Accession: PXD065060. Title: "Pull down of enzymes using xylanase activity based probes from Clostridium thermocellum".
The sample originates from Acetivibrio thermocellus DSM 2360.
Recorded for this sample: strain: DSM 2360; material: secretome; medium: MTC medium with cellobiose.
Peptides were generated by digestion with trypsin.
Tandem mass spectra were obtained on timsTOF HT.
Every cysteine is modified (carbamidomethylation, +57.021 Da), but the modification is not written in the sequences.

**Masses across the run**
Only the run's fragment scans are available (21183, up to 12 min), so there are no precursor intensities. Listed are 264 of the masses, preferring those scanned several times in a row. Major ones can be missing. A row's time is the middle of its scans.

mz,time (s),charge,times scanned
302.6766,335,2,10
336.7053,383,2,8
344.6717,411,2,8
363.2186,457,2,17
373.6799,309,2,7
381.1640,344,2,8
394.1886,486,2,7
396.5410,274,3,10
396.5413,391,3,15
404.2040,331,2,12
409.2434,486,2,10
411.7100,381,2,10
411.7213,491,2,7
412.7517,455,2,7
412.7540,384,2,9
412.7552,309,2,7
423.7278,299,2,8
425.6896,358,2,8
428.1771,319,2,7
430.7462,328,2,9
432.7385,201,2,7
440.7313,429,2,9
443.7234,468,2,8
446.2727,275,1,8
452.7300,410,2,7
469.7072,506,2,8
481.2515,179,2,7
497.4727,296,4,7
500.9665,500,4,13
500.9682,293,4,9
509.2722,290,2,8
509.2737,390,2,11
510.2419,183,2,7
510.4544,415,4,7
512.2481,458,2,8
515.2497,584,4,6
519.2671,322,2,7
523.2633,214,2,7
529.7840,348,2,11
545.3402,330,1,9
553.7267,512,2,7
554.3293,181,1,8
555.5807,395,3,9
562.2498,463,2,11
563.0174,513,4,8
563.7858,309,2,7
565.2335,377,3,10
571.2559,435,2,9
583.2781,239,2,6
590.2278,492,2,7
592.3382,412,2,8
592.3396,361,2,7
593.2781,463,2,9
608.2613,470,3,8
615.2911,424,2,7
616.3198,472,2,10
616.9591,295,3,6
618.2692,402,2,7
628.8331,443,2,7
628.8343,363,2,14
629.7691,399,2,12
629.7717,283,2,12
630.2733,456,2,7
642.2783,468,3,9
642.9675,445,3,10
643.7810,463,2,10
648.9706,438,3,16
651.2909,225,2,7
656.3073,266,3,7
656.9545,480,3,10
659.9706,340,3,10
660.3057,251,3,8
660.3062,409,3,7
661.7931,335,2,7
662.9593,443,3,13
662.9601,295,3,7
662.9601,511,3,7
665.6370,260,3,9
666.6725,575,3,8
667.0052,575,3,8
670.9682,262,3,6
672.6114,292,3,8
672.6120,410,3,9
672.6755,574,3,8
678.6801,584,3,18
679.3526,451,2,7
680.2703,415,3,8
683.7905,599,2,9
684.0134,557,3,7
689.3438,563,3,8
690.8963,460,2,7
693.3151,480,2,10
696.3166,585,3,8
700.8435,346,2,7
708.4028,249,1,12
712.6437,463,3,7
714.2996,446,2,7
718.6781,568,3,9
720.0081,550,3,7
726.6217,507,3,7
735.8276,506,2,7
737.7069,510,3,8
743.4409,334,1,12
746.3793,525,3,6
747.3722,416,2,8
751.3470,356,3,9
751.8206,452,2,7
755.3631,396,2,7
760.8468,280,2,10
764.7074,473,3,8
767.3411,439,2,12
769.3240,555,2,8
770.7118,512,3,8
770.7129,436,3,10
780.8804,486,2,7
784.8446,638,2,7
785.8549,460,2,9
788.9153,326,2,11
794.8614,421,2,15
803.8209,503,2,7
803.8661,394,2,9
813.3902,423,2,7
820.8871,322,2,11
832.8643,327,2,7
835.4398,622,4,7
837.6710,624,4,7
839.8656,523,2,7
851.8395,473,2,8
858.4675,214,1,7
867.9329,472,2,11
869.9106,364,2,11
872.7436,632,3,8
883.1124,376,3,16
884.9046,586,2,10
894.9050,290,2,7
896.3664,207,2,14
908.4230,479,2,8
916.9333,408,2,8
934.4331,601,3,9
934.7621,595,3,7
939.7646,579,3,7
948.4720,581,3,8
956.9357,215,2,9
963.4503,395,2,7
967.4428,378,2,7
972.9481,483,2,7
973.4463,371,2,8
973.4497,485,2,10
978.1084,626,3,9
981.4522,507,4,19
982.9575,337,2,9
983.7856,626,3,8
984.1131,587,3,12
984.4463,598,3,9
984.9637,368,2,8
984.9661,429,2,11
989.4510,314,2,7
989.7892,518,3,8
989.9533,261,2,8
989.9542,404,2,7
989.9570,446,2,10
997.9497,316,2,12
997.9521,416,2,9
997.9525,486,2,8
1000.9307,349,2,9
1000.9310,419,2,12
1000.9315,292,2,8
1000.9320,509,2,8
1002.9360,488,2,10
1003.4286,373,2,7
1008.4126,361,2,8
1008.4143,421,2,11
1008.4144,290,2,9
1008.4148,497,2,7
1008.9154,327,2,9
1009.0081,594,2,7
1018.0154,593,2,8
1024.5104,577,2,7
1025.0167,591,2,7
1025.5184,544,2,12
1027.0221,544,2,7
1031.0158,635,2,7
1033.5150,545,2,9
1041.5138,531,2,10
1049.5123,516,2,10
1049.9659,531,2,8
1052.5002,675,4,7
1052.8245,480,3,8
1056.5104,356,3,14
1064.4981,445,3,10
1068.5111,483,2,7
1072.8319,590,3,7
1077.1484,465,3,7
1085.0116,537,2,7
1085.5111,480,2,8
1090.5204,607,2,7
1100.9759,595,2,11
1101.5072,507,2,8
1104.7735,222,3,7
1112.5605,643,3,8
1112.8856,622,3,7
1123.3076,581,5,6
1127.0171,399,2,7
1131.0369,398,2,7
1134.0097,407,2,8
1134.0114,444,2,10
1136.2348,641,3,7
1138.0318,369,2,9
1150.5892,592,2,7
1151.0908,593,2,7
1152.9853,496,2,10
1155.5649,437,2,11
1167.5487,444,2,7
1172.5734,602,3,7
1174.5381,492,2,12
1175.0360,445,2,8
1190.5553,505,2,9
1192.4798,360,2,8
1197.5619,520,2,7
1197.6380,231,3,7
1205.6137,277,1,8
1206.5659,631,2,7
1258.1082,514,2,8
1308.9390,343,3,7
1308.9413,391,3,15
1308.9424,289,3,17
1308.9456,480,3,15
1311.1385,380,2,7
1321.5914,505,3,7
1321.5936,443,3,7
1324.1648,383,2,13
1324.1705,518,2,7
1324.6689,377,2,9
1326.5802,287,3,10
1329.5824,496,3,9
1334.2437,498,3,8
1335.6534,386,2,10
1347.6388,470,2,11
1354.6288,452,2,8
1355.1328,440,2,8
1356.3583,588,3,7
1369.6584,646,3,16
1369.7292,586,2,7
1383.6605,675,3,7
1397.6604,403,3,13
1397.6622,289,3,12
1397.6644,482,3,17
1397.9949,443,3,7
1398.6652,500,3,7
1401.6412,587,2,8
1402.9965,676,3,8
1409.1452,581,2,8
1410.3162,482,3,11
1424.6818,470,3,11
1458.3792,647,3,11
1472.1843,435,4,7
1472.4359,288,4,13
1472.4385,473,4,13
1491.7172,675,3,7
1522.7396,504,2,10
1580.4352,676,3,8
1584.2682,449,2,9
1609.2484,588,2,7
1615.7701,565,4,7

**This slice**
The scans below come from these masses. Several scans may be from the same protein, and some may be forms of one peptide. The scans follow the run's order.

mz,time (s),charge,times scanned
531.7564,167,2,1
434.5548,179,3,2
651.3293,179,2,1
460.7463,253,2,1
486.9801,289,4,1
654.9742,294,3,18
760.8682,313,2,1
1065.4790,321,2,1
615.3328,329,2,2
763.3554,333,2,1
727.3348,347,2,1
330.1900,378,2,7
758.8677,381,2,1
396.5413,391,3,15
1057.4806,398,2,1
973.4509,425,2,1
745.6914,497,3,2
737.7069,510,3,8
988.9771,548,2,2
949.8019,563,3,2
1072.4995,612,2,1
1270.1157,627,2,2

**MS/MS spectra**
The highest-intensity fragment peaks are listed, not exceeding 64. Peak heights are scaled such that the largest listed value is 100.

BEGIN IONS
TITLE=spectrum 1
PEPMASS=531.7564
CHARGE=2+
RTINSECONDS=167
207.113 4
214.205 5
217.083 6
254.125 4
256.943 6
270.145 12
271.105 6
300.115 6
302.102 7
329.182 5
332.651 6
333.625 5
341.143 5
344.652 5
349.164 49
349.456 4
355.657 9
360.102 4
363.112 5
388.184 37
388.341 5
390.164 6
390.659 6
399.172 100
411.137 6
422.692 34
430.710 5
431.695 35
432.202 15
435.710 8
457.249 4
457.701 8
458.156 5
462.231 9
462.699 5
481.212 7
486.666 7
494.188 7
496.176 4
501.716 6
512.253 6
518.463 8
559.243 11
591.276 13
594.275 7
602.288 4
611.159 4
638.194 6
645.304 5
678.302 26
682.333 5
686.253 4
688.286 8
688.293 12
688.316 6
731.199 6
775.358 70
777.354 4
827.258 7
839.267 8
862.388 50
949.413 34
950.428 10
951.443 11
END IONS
Peaks accounted for:
| m/z | ion |
|---|---|
| 217.083 | int. SE |
| 270.145 | b3-H2O |
| 388.184 | y7++ |
| 422.692 | y8-H2O++ |
| 431.695 | y8++ |
| 462.231 | y4 |
| 591.276 | y5 |
| 678.302 | y6 |
| 775.358 | y7 |
| 862.388 | y8 |
| 949.413 | y9 |
ID: LSSPSEAESR
Certainty: 0.99
Source protein: PpiC-type peptidyl-prolyl cis-trans isomerase (Cthe_0555, A3DCW2)

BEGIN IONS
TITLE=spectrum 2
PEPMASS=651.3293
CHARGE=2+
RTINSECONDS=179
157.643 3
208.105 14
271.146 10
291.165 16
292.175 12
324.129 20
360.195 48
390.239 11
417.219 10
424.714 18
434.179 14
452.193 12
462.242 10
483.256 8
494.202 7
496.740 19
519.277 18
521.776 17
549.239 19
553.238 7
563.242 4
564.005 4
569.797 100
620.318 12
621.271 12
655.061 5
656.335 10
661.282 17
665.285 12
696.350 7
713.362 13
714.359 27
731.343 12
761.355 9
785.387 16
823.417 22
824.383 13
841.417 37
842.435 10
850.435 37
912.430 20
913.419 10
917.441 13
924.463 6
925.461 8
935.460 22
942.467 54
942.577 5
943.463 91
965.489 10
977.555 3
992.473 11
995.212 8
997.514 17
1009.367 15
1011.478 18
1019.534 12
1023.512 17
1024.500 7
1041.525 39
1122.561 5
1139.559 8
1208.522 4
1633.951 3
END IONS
Peaks accounted for:
| m/z | ion |
|---|---|
| 291.165 | y3 |
| 324.129 | int. GHE |
| 360.195 | b3 |
| 390.239 | y4 |
| 452.193 | int. QGHE |
| 483.256 | int. PVTQG |
| 519.277 | y5 |
| 569.797 | y11++ |
| 620.318 | int. PVTQGH |
| 656.335 | y6 |
| 713.362 | y7 |
| 823.417 | y8-H2O |
| 824.383 | y8-NH3 |
| 841.417 | y8 |
| 912.430 | b8 |
| 924.463 | y9-H2O |
| 942.467 | y9 |
| 1011.478 | b9 |
| 1023.512 | y10-H2O |
| 1024.500 | y10-NH3 |
| 1041.525 | y10 |
ID: YPVTQGHEVSGK
Certainty: 0.99
Source protein: Alcohol dehydrogenase GroES domain protein (Cthe_0388, A3DCE7)

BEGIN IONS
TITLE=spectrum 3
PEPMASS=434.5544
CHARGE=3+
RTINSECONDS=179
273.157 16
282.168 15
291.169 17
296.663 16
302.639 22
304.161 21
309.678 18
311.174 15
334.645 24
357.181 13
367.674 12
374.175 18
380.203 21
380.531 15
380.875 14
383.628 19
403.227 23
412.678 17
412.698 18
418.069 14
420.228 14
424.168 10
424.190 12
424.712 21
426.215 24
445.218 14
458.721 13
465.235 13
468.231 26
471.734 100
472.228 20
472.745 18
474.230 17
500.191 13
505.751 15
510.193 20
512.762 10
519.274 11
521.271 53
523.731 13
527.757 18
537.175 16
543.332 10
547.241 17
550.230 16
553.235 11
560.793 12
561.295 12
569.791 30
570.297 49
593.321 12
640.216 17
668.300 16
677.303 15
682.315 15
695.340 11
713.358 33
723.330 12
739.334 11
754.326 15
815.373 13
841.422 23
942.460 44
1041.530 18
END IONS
Same neutral mass as scan 2, at another charge and at about the same time. Shared peaks include that scan's y3, y5, y7, y8, y9, y10 and y11++.
Peaks accounted for:
| m/z | ion |
|---|---|
| 273.157 | y3-H2O |
| 291.169 | y3 |
| 357.181 | y7++ |
| 412.698 | y8-NH3++ |
| 424.190 | int. TQGH |
| 471.734 | y9++ |
| 512.762 | y10-NH3++ |
| 519.274 | y5 |
| 521.271 | y10++ |
| 560.793 | y11-H2O++ |
| 561.295 | y11-H2O++ iso1 |
| 569.791 | y11++ |
| 695.340 | y7-H2O |
| 713.358 | y7 |
| 841.422 | y8 |
| 942.460 | y9 |
| 1041.530 | y10 |
ID: YPVTQGHEVSGK
Certainty: 0.99
Source protein: Alcohol dehydrogenase GroES domain protein (Cthe_0388, A3DCE7)

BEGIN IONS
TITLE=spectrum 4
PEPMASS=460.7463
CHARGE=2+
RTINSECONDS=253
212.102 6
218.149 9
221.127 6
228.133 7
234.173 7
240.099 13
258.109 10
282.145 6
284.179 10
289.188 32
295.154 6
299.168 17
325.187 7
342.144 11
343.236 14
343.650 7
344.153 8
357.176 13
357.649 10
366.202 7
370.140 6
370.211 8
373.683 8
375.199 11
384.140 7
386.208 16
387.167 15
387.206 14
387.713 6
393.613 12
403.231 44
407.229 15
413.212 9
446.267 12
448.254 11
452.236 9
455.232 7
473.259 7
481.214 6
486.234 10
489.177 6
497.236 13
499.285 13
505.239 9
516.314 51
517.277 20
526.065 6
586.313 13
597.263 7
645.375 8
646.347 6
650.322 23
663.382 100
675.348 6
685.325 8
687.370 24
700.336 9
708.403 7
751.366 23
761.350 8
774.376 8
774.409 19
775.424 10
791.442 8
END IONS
Peaks accounted for:
| m/z | ion |
|---|---|
| 218.149 | y2 |
| 228.133 | int. IN |
| 240.099 | b2-H2O |
| 258.109 | b2 |
| 289.188 | y3 |
| 370.211 | int. INAA |
| 387.167 | b3-H2O |
| 387.713 | y7-NH3++ |
| 403.231 | y4 |
| 452.236 | precursor-NH3++ |
| 499.285 | y5-NH3 |
| 516.314 | y5 |
| 663.382 | y6 |
| 685.325 | b6-H2O |
| 774.376 | b7 |
| 774.409 | y7-NH3 |
| 791.442 | y7 |
ID: EQFINAAK
Certainty: 0.99
Source protein: Trypsin (P00761, Sus scrofa), a common contaminant

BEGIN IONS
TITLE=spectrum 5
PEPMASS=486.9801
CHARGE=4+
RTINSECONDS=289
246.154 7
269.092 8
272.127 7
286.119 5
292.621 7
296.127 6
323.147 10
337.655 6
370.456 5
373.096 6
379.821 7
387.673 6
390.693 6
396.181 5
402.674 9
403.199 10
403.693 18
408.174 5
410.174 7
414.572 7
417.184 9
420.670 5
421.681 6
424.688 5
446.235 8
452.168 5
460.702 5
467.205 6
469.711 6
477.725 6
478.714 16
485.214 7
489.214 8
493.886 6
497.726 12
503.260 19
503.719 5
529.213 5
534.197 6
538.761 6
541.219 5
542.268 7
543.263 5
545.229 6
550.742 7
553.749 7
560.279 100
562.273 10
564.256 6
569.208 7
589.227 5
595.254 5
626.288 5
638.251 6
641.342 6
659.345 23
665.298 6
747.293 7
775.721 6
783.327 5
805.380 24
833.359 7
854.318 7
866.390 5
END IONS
Peaks accounted for:
| m/z | ion |
|---|---|
| 246.154 | y2 |
| 272.127 | y6-NH3++ |
| 323.147 | b3 |
| 403.199 | y8-NH3++ |
| 410.174 | b4 |
| 446.235 | y4 |
| 460.702 | b9-H2O++ |
| 469.711 | b9++ |
| 489.214 | b10-H2O++ |
| 503.260 | y5 |
| 538.761 | y11++ |
| 542.268 | y6-H2O |
| 560.279 | y6 |
| 564.256 | b6-H2O |
| 641.342 | y7-H2O |
| 659.345 | y7 |
| 665.298 | b7-H2O |
| 805.380 | y8-NH3 |
ID: NAHSATTWS[Dehydrated]GQYVGGAEAR
Certainty: 0.40
Other possibilities: NAHSAT[Dehydrated]TWSGQYVGGAEAR - 0.20; NAHSATT[Dehydrated]WSGQYVGGAEAR - 0.15; NAHS[Dehydrated]ATTWSGQYVGGAEAR - 0.10
The site of the modification is ambiguous.
Source protein: Streptavidin (P22629, Streptomyces avidinii), a common contaminant

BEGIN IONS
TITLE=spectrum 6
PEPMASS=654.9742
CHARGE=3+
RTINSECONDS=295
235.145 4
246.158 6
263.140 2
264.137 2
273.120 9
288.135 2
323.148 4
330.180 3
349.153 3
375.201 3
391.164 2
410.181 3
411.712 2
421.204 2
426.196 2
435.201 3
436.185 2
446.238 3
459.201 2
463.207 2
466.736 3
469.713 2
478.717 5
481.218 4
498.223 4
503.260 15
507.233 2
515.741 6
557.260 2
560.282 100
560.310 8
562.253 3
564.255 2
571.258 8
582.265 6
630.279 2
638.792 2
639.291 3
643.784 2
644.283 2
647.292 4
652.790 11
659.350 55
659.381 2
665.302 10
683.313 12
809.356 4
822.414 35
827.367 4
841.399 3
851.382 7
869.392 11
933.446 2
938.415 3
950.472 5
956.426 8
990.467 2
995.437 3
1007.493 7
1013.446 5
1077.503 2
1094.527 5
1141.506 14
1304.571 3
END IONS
Peaks accounted for:
| m/z | ion |
|---|---|
| 235.145 | int. YV-CO |
| 246.158 | y2 |
| 263.140 | int. YV |
| 273.120 | int. SGQ |
| 288.135 | int. TW |
| 323.148 | b3 |
| 330.180 | y7++ |
| 349.153 | int. GQY |
| 375.201 | y3 |
| 410.181 | b4 |
| 411.712 | y8++ |
| 426.196 | b8-H2O++ |
| 435.201 | b8++ |
| 436.185 | int. SGQY |
| 446.238 | y4 |
| 459.201 | int. WSGQ |
| 463.207 | b5-H2O |
| 466.736 | y9-H2O++ |
| 469.713 | b9-H2O++ |
| 478.717 | b9++ |
| 481.218 | b5 |
| 498.223 | b10-H2O++ |
| 503.260 | y5 |
| 507.233 | b10++ |
| 560.282 | y6 |
| 562.253 | b11-H2O++ |
| 564.255 | b6-H2O |
| 571.258 | b11++ |
| 582.265 | b6 |
| 643.784 | b12-H2O++ |
| 644.283 | b12-NH3++ |
| 652.790 | b12++ |
| 659.350 | y7 |
| 665.302 | b7-H2O |
| 683.313 | b7 |
| 822.414 | y8 |
| 841.399 | a8 |
| 851.382 | b8-H2O |
| 869.392 | b8 |
| 933.446 | y9-NH3 |
| 938.415 | b9-H2O |
| 950.472 | y9 |
| 956.426 | b9 |
| 990.467 | y10-NH3 |
| 995.437 | b10-H2O |
| 1007.493 | y10 |
| 1013.446 | b10 |
| 1077.503 | y11-NH3 |
| 1094.527 | y11 |
| 1141.506 | b11 |
| 1304.571 | b12 |
ID: NAHSATTWSGQYVGGAEAR
Certainty: 0.99
Source protein: Streptavidin (P22629, Streptomyces avidinii), a common contaminant

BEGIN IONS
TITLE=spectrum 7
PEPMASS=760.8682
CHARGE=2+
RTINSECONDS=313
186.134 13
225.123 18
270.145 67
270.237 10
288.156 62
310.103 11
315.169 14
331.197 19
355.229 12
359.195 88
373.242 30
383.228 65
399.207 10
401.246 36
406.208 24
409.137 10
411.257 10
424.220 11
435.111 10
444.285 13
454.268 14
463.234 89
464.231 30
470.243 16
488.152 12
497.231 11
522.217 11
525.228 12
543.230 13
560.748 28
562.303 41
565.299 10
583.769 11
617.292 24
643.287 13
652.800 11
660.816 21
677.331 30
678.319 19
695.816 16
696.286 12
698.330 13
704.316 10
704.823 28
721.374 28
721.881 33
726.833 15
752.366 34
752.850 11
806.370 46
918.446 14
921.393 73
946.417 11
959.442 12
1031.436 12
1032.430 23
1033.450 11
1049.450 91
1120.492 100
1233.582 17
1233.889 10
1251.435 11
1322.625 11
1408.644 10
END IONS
Peaks accounted for:
| m/z | ion |
|---|---|
| 270.145 | b3-H2O |
| 288.156 | b3 |
| 359.195 | int. SSLA |
| 373.242 | a4 |
| 383.228 | b4-H2O |
| 401.246 | b4 |
| 406.208 | y3 |
| 454.268 | b5-H2O |
| 463.234 | y4 |
| 525.228 | y9++ |
| 560.748 | y10++ |
| 562.303 | y5 |
| 617.292 | y11++ |
| 660.816 | y12++ |
| 677.331 | y6 |
| 695.816 | y13-NH3++ |
| 698.330 | b7-NH3 |
| 704.316 | y13++ |
| 752.366 | precursor-NH3++ |
| 806.370 | y7 |
| 921.393 | y8 |
| 959.442 | b9 |
| 1031.436 | y9-H2O |
| 1032.430 | y9-NH3 |
| 1049.450 | y9 |
| 1120.492 | y10 |
| 1233.582 | y11 |
ID: ISSLAQDEDVGCVK
Certainty: 0.99
Source protein: Carbohydrate-binding CenC domain protein (Cthe_2805, A3DJ75)

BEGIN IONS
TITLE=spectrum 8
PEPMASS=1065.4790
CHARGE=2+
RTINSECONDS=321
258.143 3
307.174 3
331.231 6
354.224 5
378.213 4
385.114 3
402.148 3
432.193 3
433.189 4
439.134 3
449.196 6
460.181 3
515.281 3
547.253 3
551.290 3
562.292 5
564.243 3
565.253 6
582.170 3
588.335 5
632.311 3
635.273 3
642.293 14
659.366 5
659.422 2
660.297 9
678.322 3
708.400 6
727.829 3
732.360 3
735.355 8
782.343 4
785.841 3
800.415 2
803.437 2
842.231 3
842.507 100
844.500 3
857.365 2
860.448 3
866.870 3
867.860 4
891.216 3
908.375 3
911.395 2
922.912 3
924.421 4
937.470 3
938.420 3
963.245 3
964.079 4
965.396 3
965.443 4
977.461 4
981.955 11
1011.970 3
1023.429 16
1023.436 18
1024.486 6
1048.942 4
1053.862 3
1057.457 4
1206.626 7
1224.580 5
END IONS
Peaks accounted for:
| m/z | ion |
|---|---|
| 258.143 | a3 |
| 331.231 | y3 |
| 562.292 | b5 |
| 588.335 | y5 |
| 857.365 | y15-H2O++ |
| 908.375 | b8 |
| 922.912 | y16++ |
| 937.470 | y8 |
| 965.396 | b9 |
ID: ADVIYDCAGNNTTM[Oxidation]EQAIK
Certainty: 0.90
Source protein: Alcohol dehydrogenase GroES domain protein (Cthe_0388, A3DCE7)

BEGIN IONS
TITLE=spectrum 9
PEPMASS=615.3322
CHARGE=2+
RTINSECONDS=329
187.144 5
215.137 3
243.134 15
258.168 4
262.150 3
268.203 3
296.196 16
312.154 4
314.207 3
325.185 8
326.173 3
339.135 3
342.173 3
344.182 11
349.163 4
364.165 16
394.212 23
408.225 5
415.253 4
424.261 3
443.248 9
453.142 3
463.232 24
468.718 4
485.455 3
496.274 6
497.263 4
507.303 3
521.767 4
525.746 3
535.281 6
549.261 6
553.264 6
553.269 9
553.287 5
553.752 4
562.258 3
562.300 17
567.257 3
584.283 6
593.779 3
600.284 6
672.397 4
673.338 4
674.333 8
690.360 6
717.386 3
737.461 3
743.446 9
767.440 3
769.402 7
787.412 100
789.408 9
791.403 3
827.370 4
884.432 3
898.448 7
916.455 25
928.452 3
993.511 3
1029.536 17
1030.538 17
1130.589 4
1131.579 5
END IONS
Peaks accounted for:
| m/z | ion |
|---|---|
| 187.144 | int. TI-CO |
| 215.137 | int. TI |
| 243.134 | int. IE |
| 296.196 | b3-H2O |
| 314.207 | b3 |
| 325.185 | int. PQV |
| 326.173 | int. TIE-H2O |
| 344.182 | int. TIE |
| 364.165 | y3 |
| 394.212 | y7++ |
| 415.253 | a4 |
| 443.248 | b4 |
| 463.232 | y4 |
| 562.300 | y5 |
| 584.283 | int. PQVVC |
| 673.338 | y6-NH3 |
| 690.360 | y6 |
| 787.412 | y7 |
| 898.448 | y8-H2O |
| 916.455 | y8 |
| 1029.536 | y9 |
| 1030.538 | y9 iso1 |
| 1130.589 | y10 |
ID: VTIEPQVVCGK
Certainty: 0.99
Source protein: Alcohol dehydrogenase GroES domain protein (Cthe_0388, A3DCE7)

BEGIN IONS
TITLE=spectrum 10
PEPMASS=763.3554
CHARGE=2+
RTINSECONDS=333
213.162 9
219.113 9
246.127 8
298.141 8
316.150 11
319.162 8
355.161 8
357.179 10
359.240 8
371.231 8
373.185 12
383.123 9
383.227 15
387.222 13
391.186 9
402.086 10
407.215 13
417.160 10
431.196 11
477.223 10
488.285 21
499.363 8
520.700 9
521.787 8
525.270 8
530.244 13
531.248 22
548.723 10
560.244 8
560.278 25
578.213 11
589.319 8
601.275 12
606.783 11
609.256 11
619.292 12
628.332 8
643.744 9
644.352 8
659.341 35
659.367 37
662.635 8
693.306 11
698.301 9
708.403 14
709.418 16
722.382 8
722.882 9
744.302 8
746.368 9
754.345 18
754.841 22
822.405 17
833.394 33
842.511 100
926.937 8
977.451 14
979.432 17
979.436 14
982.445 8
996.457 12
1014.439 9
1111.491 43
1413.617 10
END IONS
Peaks accounted for:
| m/z | ion |
|---|---|
| 298.141 | b3-H2O |
| 316.150 | b3 |
| 359.240 | y3 |
| 417.160 | int. SDVD |
| 488.285 | y4 |
| 530.244 | b5 |
| 693.306 | b6 |
| 698.301 | y12-NH3++ |
| 746.368 | y6 |
| 754.345 | precursor-H2O++ |
| 754.841 | precursor-NH3++ |
| 833.394 | y7 |
| 979.436 | y8-NH3 |
| 996.457 | y8 |
| 1111.491 | y9 |
ID: LSDVDYSEEEIAR
Certainty: 0.99
Source protein: Tryptophan synthase beta chain (trpB, A3DER4)

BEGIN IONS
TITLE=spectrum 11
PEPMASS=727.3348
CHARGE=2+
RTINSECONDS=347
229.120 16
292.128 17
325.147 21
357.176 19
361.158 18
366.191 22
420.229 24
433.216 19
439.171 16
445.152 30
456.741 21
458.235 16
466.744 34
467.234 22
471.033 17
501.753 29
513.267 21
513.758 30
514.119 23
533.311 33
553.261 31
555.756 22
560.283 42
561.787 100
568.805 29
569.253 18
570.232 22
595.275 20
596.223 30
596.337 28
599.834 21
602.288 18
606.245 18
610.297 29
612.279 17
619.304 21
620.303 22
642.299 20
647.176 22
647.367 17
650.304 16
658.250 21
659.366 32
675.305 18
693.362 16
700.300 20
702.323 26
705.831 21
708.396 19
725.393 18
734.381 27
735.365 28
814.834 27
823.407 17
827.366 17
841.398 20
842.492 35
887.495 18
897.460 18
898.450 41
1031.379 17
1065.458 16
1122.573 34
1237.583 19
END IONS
Peaks accounted for:
| m/z | ion |
|---|---|
| 420.229 | y3 |
| 513.267 | y8++ |
| 533.311 | y4 |
| 553.261 | y9-NH3++ |
| 561.787 | y9++ |
| 610.297 | y10-H2O++ |
| 619.304 | y10++ |
| 647.367 | y5 |
| 734.381 | y6 |
| 897.460 | y7 |
| 1122.573 | y9 |
| 1237.583 | y10 |
ID: DTDPQYSNLCLK
Certainty: 0.99
Source protein: Glucanase (Cthe_0745, A3DDF1)

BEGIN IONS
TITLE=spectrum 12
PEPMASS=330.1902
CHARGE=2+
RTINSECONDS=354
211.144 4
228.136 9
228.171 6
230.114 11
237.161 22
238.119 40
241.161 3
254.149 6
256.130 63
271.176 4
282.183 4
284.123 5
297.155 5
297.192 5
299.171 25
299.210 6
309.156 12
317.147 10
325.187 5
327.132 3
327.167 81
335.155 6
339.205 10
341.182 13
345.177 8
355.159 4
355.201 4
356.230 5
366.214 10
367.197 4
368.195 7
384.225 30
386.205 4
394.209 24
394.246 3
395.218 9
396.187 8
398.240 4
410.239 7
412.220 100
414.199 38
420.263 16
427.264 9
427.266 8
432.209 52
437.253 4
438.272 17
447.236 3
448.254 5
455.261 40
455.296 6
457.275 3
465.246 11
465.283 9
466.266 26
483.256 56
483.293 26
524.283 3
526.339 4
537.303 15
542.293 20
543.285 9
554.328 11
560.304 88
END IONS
Peaks accounted for:
| m/z | ion |
|---|---|
| 211.144 | b2-NH3 |
| 228.171 | b2 |
| 230.114 | y3-H2O |
| 238.119 | int. PSA-H2O |
| 256.130 | int. PSA |
| 317.147 | y4-H2O |
| 327.167 | int. PSAA |
| 335.155 | y4 |
| 384.225 | int. KPSA |
| 394.246 | b4-H2O |
| 414.199 | y5-H2O |
| 432.209 | y5 |
| 455.296 | a5 |
| 465.283 | b5-H2O |
| 466.266 | b5-NH3 |
| 483.293 | b5 |
| 526.339 | a6 |
| 537.303 | b6-NH3 |
| 542.293 | y6-H2O |
| 554.328 | b6 |
| 560.304 | y6 |
ID: VKPSAAS
Certainty: 0.98
Source protein: Streptavidin (P22629, Streptomyces avidinii), a common contaminant

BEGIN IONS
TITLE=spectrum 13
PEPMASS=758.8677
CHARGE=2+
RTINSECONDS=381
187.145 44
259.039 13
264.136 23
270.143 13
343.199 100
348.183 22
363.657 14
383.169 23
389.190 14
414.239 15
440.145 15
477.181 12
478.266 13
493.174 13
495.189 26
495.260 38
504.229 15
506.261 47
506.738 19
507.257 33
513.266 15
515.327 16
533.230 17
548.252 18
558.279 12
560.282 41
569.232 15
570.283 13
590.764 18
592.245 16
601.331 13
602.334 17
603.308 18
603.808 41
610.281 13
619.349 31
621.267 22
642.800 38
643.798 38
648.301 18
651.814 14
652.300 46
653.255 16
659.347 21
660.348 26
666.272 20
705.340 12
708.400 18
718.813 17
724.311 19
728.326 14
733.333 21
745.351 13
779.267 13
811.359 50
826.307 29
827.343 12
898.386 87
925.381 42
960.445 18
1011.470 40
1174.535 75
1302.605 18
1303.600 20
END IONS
Peaks accounted for:
| m/z | ion |
|---|---|
| 187.145 | a2 |
| 343.199 | b3 |
| 348.183 | y3 |
| 478.266 | a4 |
| 495.260 | y4 |
| 506.261 | b4 |
| 601.331 | b5-H2O |
| 610.281 | y5 |
| 619.349 | b5 |
| 642.800 | y11-H2O++ |
| 651.814 | y11++ |
| 811.359 | y7 |
| 898.386 | y8 |
| 1011.470 | y9 |
| 1174.535 | y10 |
| 1302.605 | y11 |
| 1303.600 | y11 iso1 |
ID: TIQYLSSNDFSNK
Certainty: 0.99
Source protein: Carbohydrate-binding CenC domain protein (Cthe_2805, A3DJ75)
Apparently also in the isolation window: EFSMVVCENEM[Oxidation]K, 2+, precursor 759.82. Ions: b4 495.189, y5 666.272, y6 826.307, y7 925.381

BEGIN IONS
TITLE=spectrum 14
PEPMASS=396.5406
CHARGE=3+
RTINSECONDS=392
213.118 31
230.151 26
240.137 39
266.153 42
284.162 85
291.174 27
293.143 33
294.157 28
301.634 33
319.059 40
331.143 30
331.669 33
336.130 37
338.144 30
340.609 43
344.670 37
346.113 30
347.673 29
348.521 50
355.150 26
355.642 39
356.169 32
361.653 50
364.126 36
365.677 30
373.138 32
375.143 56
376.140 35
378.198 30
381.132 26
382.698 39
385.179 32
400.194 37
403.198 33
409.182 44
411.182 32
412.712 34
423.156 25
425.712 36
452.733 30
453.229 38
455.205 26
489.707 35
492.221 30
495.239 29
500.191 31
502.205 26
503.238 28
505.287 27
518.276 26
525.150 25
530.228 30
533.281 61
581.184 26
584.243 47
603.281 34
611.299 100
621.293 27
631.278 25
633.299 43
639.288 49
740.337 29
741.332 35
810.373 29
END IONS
Peaks accounted for: none made
ID: no reliable match

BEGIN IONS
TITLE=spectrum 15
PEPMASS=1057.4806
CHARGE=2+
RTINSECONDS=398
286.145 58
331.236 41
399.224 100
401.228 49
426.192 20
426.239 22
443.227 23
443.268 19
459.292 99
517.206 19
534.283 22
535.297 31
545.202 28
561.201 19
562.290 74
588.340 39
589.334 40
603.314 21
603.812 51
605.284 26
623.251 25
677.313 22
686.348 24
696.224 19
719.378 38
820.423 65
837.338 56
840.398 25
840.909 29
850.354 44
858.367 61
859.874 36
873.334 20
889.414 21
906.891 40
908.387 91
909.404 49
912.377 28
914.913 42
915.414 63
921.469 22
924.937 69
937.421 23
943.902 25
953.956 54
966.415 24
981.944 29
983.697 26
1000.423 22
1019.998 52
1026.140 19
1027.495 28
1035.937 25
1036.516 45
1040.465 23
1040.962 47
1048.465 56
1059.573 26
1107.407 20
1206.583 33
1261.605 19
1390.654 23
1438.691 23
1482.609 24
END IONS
Against scan 8, this peptide measures about 16.00 Da lighter. Shared peaks include that scan's b5, b8, y3 and y5. Shifted by that mass, divided by the ion's charge: scan 8's y8 to 921.469, y16++ to 914.913.
Peaks accounted for:
| m/z | ion |
|---|---|
| 286.145 | b3 |
| 331.236 | y3 |
| 399.224 | b4 |
| 459.292 | y4 |
| 562.290 | b5 |
| 588.340 | y5 |
| 677.313 | b6 |
| 719.378 | y6 |
| 820.423 | y7 |
| 837.338 | b7 |
| 858.367 | y15++ |
| 908.387 | b8 |
| 914.913 | y16++ |
| 915.414 | y16++ iso1 |
| 921.469 | y8 |
| 1048.465 | precursor-H2O++ |
| 1206.583 | y11 |
ID: ADVIYDCAGNNTTMEQAIK
Certainty: 0.99
Source protein: Alcohol dehydrogenase GroES domain protein (Cthe_0388, A3DCE7)

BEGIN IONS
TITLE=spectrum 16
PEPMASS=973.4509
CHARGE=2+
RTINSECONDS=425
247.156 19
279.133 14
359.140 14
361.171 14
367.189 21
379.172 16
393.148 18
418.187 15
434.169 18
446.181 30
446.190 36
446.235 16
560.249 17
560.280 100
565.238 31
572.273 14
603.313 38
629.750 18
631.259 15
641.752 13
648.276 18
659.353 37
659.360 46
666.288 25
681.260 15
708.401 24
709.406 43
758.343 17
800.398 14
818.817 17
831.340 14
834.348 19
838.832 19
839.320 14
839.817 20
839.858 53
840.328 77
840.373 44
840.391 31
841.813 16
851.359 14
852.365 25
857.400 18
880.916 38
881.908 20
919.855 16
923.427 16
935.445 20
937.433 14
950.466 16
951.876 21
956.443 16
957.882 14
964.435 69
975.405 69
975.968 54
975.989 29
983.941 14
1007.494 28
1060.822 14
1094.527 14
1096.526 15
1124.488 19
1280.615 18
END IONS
Against scan 6, this peptide measures about 17.01 Da lighter. Recurring here: scan 6's y4, y6, y7, y9, y10 and y11. Moved by the same mass: that scan's b6 to 565.238, b7 to 666.288, b8 to 852.365, b11 to 1124.488.
Peaks accounted for:
| m/z | ion |
|---|---|
| 361.171 | int. SATT |
| 393.148 | b4 |
| 446.181 | b5-H2O |
| 446.235 | y4 |
| 560.280 | y6 |
| 565.238 | b6 |
| 648.276 | b7-H2O |
| 659.353 | y7 |
| 666.288 | b7 |
| 834.348 | b8-H2O |
| 852.365 | b8 |
| 880.916 | y17-NH3++ |
| 950.466 | y9 |
| 964.435 | precursor-H2O++ |
| 1007.494 | y10 |
| 1094.527 | y11 |
| 1124.488 | b11 |
| 1280.615 | y12 |
ID: N[Ammonia-loss]AHSATTWSGQYVGGAEAR
Certainty: 0.60
Source protein: Streptavidin (P22629, Streptomyces avidinii), a common contaminant, if the peptide is right

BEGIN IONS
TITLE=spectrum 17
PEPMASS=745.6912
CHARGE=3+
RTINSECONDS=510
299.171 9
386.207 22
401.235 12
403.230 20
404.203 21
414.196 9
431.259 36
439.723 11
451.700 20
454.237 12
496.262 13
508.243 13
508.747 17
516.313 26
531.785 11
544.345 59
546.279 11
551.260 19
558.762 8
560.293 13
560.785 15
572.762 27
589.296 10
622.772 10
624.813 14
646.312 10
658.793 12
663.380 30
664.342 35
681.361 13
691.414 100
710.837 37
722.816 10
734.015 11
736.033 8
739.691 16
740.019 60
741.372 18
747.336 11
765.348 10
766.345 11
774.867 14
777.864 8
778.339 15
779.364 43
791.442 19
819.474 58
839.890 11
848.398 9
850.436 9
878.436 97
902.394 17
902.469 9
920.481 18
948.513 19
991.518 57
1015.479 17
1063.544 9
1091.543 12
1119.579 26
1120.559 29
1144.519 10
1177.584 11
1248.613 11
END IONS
Against scan 4, the neutral mass is about 1314.57 Da heavier. Recurring here: scan 4's y4, y5, y6 and y7.
Peaks accounted for:
| m/z | ion |
|---|---|
| 299.171 | int. INA |
| 386.207 | y4-NH3 |
| 403.230 | y4 |
| 439.723 | b8++ |
| 496.262 | b9++ |
| 516.313 | y5 |
| 546.279 | y10++ |
| 551.260 | b5 |
| 572.762 | b10++ |
| 622.772 | y11++ |
| 663.380 | y6 |
| 664.342 | b6 |
| 722.816 | b13++ |
| 739.691 | precursor-H2O+++ |
| 740.019 | precursor-NH3+++ |
| 777.864 | y14-NH3++ |
| 778.339 | b14-NH3++ |
| 779.364 | b7 |
| 791.442 | y7 |
| 850.436 | a8 |
| 878.436 | b8 |
| 902.469 | y8-H2O |
| 920.481 | y8 |
| 991.518 | b9 |
| 1091.543 | y10 |
| 1144.519 | b10 |
ID: LGEHNIDVLEGNEQFINAAK and an aluminium ion in place of three protons (+23.958 Da), position not fixed by the fragments
Certainty: 0.90
Source protein: Trypsin (P00761, Sus scrofa), a common contaminant

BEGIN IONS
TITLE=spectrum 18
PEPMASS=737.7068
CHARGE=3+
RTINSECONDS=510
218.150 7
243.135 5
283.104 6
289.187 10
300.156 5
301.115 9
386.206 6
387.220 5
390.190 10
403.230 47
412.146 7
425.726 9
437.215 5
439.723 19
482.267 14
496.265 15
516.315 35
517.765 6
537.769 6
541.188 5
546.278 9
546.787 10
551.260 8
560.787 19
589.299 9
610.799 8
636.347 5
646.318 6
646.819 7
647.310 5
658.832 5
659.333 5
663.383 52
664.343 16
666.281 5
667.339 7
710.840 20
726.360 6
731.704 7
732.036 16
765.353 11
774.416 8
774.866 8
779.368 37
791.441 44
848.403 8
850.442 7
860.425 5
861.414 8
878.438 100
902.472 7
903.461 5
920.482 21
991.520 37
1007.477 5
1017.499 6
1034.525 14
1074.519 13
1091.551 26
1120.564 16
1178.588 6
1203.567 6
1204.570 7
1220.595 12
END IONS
Against scan 17, this peptide measures about 23.95 Da lighter. Recurring here: scan 17's b9++, y4, y5, y6, y7, y8, y10 and y10++. Shifted by that mass, divided by the ion's charge: that scan's b10 to 1120.564, b10++ to 560.787, b13++ to 710.840, y11++ to 610.799.
Peaks accounted for:
| m/z | ion |
|---|---|
| 218.150 | y2 |
| 243.135 | int. LE |
| 283.104 | int. EGN-H2O |
| 289.187 | y3 |
| 300.156 | b3 |
| 301.115 | int. EGN |
| 386.206 | y4-NH3 |
| 390.190 | b7++ |
| 403.230 | y4 |
| 437.215 | b4 |
| 439.723 | b8++ |
| 496.265 | b9++ |
| 516.315 | y5 |
| 517.765 | y9++ |
| 537.769 | y10-NH3++ |
| 546.278 | y10++ |
| 551.260 | b5 |
| 560.787 | b10++ |
| 589.299 | b11++ |
| 610.799 | y11++ |
| 636.347 | a6 |
| 646.318 | b12++ |
| 646.819 | b12++ iso1 |
| 647.310 | b6-NH3 |
| 658.832 | y12-NH3++ |
| 659.333 | y12-NH3++ iso1 |
| 663.383 | y6 |
| 664.343 | b6 |
| 667.339 | y12++ |
| 710.840 | b13++ |
| 731.704 | precursor-H2O+++ |
| 732.036 | precursor-NH3+++ |
| 774.416 | y7-NH3 |
| 774.866 | b14++ |
| 779.368 | b7 |
| 791.441 | y7 |
| 848.403 | b15++ |
| 850.442 | a8 |
| 860.425 | b8-H2O |
| 861.414 | b8-NH3 |
| 878.438 | b8 |
| 902.472 | y8-H2O |
| 903.461 | y8-NH3 |
| 920.482 | y8 |
| 991.520 | b9 |
| 1017.499 | y9-NH3 |
| 1034.525 | y9 |
| 1074.519 | y10-NH3 |
| 1091.551 | y10 |
| 1120.564 | b10 |
| 1203.567 | y11-NH3 |
| 1204.570 | y11-NH3 iso1 |
| 1220.595 | y11 |
ID: LGEHNIDVLEGNEQFINAAK
Certainty: 0.99
Source protein: Trypsin (P00761, Sus scrofa), a common contaminant

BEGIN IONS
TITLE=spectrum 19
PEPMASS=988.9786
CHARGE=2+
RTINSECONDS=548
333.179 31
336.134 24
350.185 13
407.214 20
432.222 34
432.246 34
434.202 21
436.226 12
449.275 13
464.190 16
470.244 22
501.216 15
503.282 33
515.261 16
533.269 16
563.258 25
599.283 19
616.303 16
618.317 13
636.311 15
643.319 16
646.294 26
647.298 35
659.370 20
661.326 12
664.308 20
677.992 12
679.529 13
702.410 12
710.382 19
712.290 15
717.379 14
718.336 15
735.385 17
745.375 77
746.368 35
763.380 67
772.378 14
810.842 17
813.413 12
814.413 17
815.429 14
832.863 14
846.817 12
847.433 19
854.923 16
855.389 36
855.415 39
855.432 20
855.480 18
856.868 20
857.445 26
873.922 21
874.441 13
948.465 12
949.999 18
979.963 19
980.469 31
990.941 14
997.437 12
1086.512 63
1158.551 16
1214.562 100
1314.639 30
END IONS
Peaks accounted for:
| m/z | ion |
|---|---|
| 333.179 | y3 |
| 432.246 | y4 |
| 434.202 | int. GFQT |
| 503.282 | y5 |
| 563.258 | b5 |
| 599.283 | y12-NH3++ |
| 646.294 | b6-H2O |
| 664.308 | b6 |
| 735.385 | a7 |
| 745.375 | b7-H2O |
| 763.380 | b7 |
| 813.413 | y7 |
| 873.922 | y17++ |
| 948.465 | b10 |
| 979.963 | precursor-H2O++ |
| 980.469 | precursor-NH3++ |
| 1086.512 | y10 |
| 1214.562 | y12 |
ID: VMGFQTVGAGSEYFAVDAK
Certainty: 0.99
Source protein: Alcohol dehydrogenase GroES domain protein (Cthe_0388, A3DCE7)

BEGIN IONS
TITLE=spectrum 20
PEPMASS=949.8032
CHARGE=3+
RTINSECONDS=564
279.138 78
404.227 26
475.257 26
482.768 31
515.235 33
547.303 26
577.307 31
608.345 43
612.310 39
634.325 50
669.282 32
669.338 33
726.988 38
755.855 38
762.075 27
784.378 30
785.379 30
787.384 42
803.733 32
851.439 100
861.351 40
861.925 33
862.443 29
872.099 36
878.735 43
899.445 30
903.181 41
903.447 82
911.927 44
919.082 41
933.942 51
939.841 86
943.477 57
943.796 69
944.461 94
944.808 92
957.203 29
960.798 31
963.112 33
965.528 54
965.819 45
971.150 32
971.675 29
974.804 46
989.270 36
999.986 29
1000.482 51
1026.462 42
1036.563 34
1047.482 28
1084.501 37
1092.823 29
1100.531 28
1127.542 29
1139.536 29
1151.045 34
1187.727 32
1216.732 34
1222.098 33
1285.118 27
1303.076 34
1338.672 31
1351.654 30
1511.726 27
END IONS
Peaks accounted for: none made
ID: no confident match

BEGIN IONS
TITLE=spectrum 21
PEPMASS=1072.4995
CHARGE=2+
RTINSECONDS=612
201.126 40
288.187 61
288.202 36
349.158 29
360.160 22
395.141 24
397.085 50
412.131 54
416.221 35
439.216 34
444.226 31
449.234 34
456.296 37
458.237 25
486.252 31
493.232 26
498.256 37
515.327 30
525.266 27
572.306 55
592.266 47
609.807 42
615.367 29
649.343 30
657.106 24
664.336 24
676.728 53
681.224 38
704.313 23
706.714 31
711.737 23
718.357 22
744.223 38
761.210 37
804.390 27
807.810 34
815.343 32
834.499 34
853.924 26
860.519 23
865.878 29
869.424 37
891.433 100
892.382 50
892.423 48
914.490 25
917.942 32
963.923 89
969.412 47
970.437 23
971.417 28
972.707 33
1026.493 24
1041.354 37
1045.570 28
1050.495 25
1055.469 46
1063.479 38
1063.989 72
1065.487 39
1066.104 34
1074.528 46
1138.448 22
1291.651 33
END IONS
Peaks accounted for:
| m/z | ion |
|---|---|
| 201.126 | b2 |
| 288.202 | y2 |
| 449.234 | b4 |
| 804.390 | y6 |
| 891.433 | y7 |
| 963.923 | y16-NH3++ |
| 969.412 | b8 |
| 1063.479 | precursor-H2O++ |
| 1063.989 | precursor-NH3++ |
ID: TVFTEDFENGLSSNWEIR
Certainty: 0.90
Source protein: Carbohydrate-binding CenC domain protein (Cthe_2805, A3DJ75)

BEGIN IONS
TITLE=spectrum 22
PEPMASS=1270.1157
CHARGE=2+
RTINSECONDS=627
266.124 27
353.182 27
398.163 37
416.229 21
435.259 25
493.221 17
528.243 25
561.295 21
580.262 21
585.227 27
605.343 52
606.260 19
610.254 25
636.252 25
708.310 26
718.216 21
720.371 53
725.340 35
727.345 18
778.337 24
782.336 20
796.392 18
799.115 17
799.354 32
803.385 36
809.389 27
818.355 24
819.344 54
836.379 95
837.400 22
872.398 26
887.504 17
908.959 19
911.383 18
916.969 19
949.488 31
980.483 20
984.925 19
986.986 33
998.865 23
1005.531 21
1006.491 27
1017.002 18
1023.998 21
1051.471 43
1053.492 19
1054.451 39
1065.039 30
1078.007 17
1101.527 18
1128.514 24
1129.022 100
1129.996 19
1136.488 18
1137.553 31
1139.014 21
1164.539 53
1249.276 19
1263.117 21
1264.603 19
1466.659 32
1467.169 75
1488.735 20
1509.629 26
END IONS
Peaks accounted for:
| m/z | ion |
|---|---|
| 493.221 | b4 |
| 580.262 | b5 |
| 605.343 | y5 |
| 708.310 | b6 |
| 720.371 | y6 |
| 818.355 | b7-H2O |
| 819.344 | b7-NH3 |
| 836.379 | b7 |
| 980.483 | y17++ |
| 1023.998 | y18++ |
| 1051.471 | y9 |
| 1164.539 | y10 |
| 1488.735 | b13 |
ID: LSEYSQQPISELISDEDMSLVR
Certainty: 0.90
Source protein: Carbohydrate-binding CenC domain protein (Cthe_2805, A3DJ75)

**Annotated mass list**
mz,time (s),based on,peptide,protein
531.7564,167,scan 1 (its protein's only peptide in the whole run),LSSPSEAESR,PpiC-type peptidyl-prolyl cis-trans isomerase (A3DCW2) (rests on one peptide)
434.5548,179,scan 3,YPVTQGHEVSGK,Alcohol dehydrogenase GroES domain protein (A3DCE7)
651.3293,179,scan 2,YPVTQGHEVSGK,Alcohol dehydrogenase GroES domain protein (A3DCE7)
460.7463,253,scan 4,EQFINAAK,"Trypsin (P00761) of Sus scrofa, a contaminant"
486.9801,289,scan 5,NAHSATTWS[Dehydrated]GQYVGGAEAR (site uncertain),"Streptavidin (P22629) of Streptomyces avidinii, a contaminant"
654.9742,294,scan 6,NAHSATTWSGQYVGGAEAR,"Streptavidin (P22629) of Streptomyces avidinii, a contaminant"
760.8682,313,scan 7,ISSLAQDEDVGCVK,Carbohydrate-binding CenC domain protein (A3DJ75)
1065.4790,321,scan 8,ADVIYDCAGNNTTM[Oxidation]EQAIK,Alcohol dehydrogenase GroES domain protein (A3DCE7)
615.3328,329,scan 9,VTIEPQVVCGK,Alcohol dehydrogenase GroES domain protein (A3DCE7)
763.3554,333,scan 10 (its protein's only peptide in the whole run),LSDVDYSEEEIAR,trpB (rests on one peptide)
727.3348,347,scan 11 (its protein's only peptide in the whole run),DTDPQYSNLCLK,Glucanase (A3DDF1) (rests on one peptide)
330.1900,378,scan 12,VKPSAAS,"Streptavidin (P22629) of Streptomyces avidinii, a contaminant"
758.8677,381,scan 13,TIQYLSSNDFSNK,Carbohydrate-binding CenC domain protein (A3DJ75)
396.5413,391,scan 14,unlabelled,-
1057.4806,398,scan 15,ADVIYDCAGNNTTMEQAIK,Alcohol dehydrogenase GroES domain protein (A3DCE7)
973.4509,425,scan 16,N[Ammonia-loss]AHSATTWSGQYVGGAEAR (uncertain),"Streptavidin (P22629) of Streptomyces avidinii, a contaminant, if the peptide is right"
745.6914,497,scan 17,"LGEHNIDVLEGNEQFINAAK and an aluminium ion in place of three protons (+23.958 Da), position not fixed by the fragments","Trypsin (P00761) of Sus scrofa, a contaminant"
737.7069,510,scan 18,LGEHNIDVLEGNEQFINAAK,"Trypsin (P00761) of Sus scrofa, a contaminant"
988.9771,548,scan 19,VMGFQTVGAGSEYFAVDAK,Alcohol dehydrogenase GroES domain protein (A3DCE7)
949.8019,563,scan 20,unlabelled,-
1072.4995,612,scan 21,TVFTEDFENGLSSNWEIR,Carbohydrate-binding CenC domain protein (A3DJ75)
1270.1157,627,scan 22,LSEYSQQPISELISDEDMSLVR,Carbohydrate-binding CenC domain protein (A3DJ75)

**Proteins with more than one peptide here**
- Scans 2, 3, 8, 9, 15 and 19: 4 peptides of Alcohol dehydrogenase GroES domain protein (Cthe_0388, A3DCE7). These scans cover residues 53-64, 81-91, 108-126 and 230-248 of its 344 residues.
- Scans 4, 17 and 18: 2 peptides of Trypsin (P00761, Sus scrofa), a common contaminant. These scans cover residues 58-77 of its 231 residues.
- Scans 5, 6 and 12: 2 peptides of Streptavidin (P22629, Streptomyces avidinii), a common contaminant. These scans cover residues 109-127 and 157-163 of its 183 residues. Scan 16 may belong here too.
- Scans 7, 13, 21 and 22: 4 peptides of Carbohydrate-binding CenC domain protein (Cthe_2805, A3DJ75). These scans cover residues 40-57, 84-97, 402-414 and 427-448 of its 460 residues.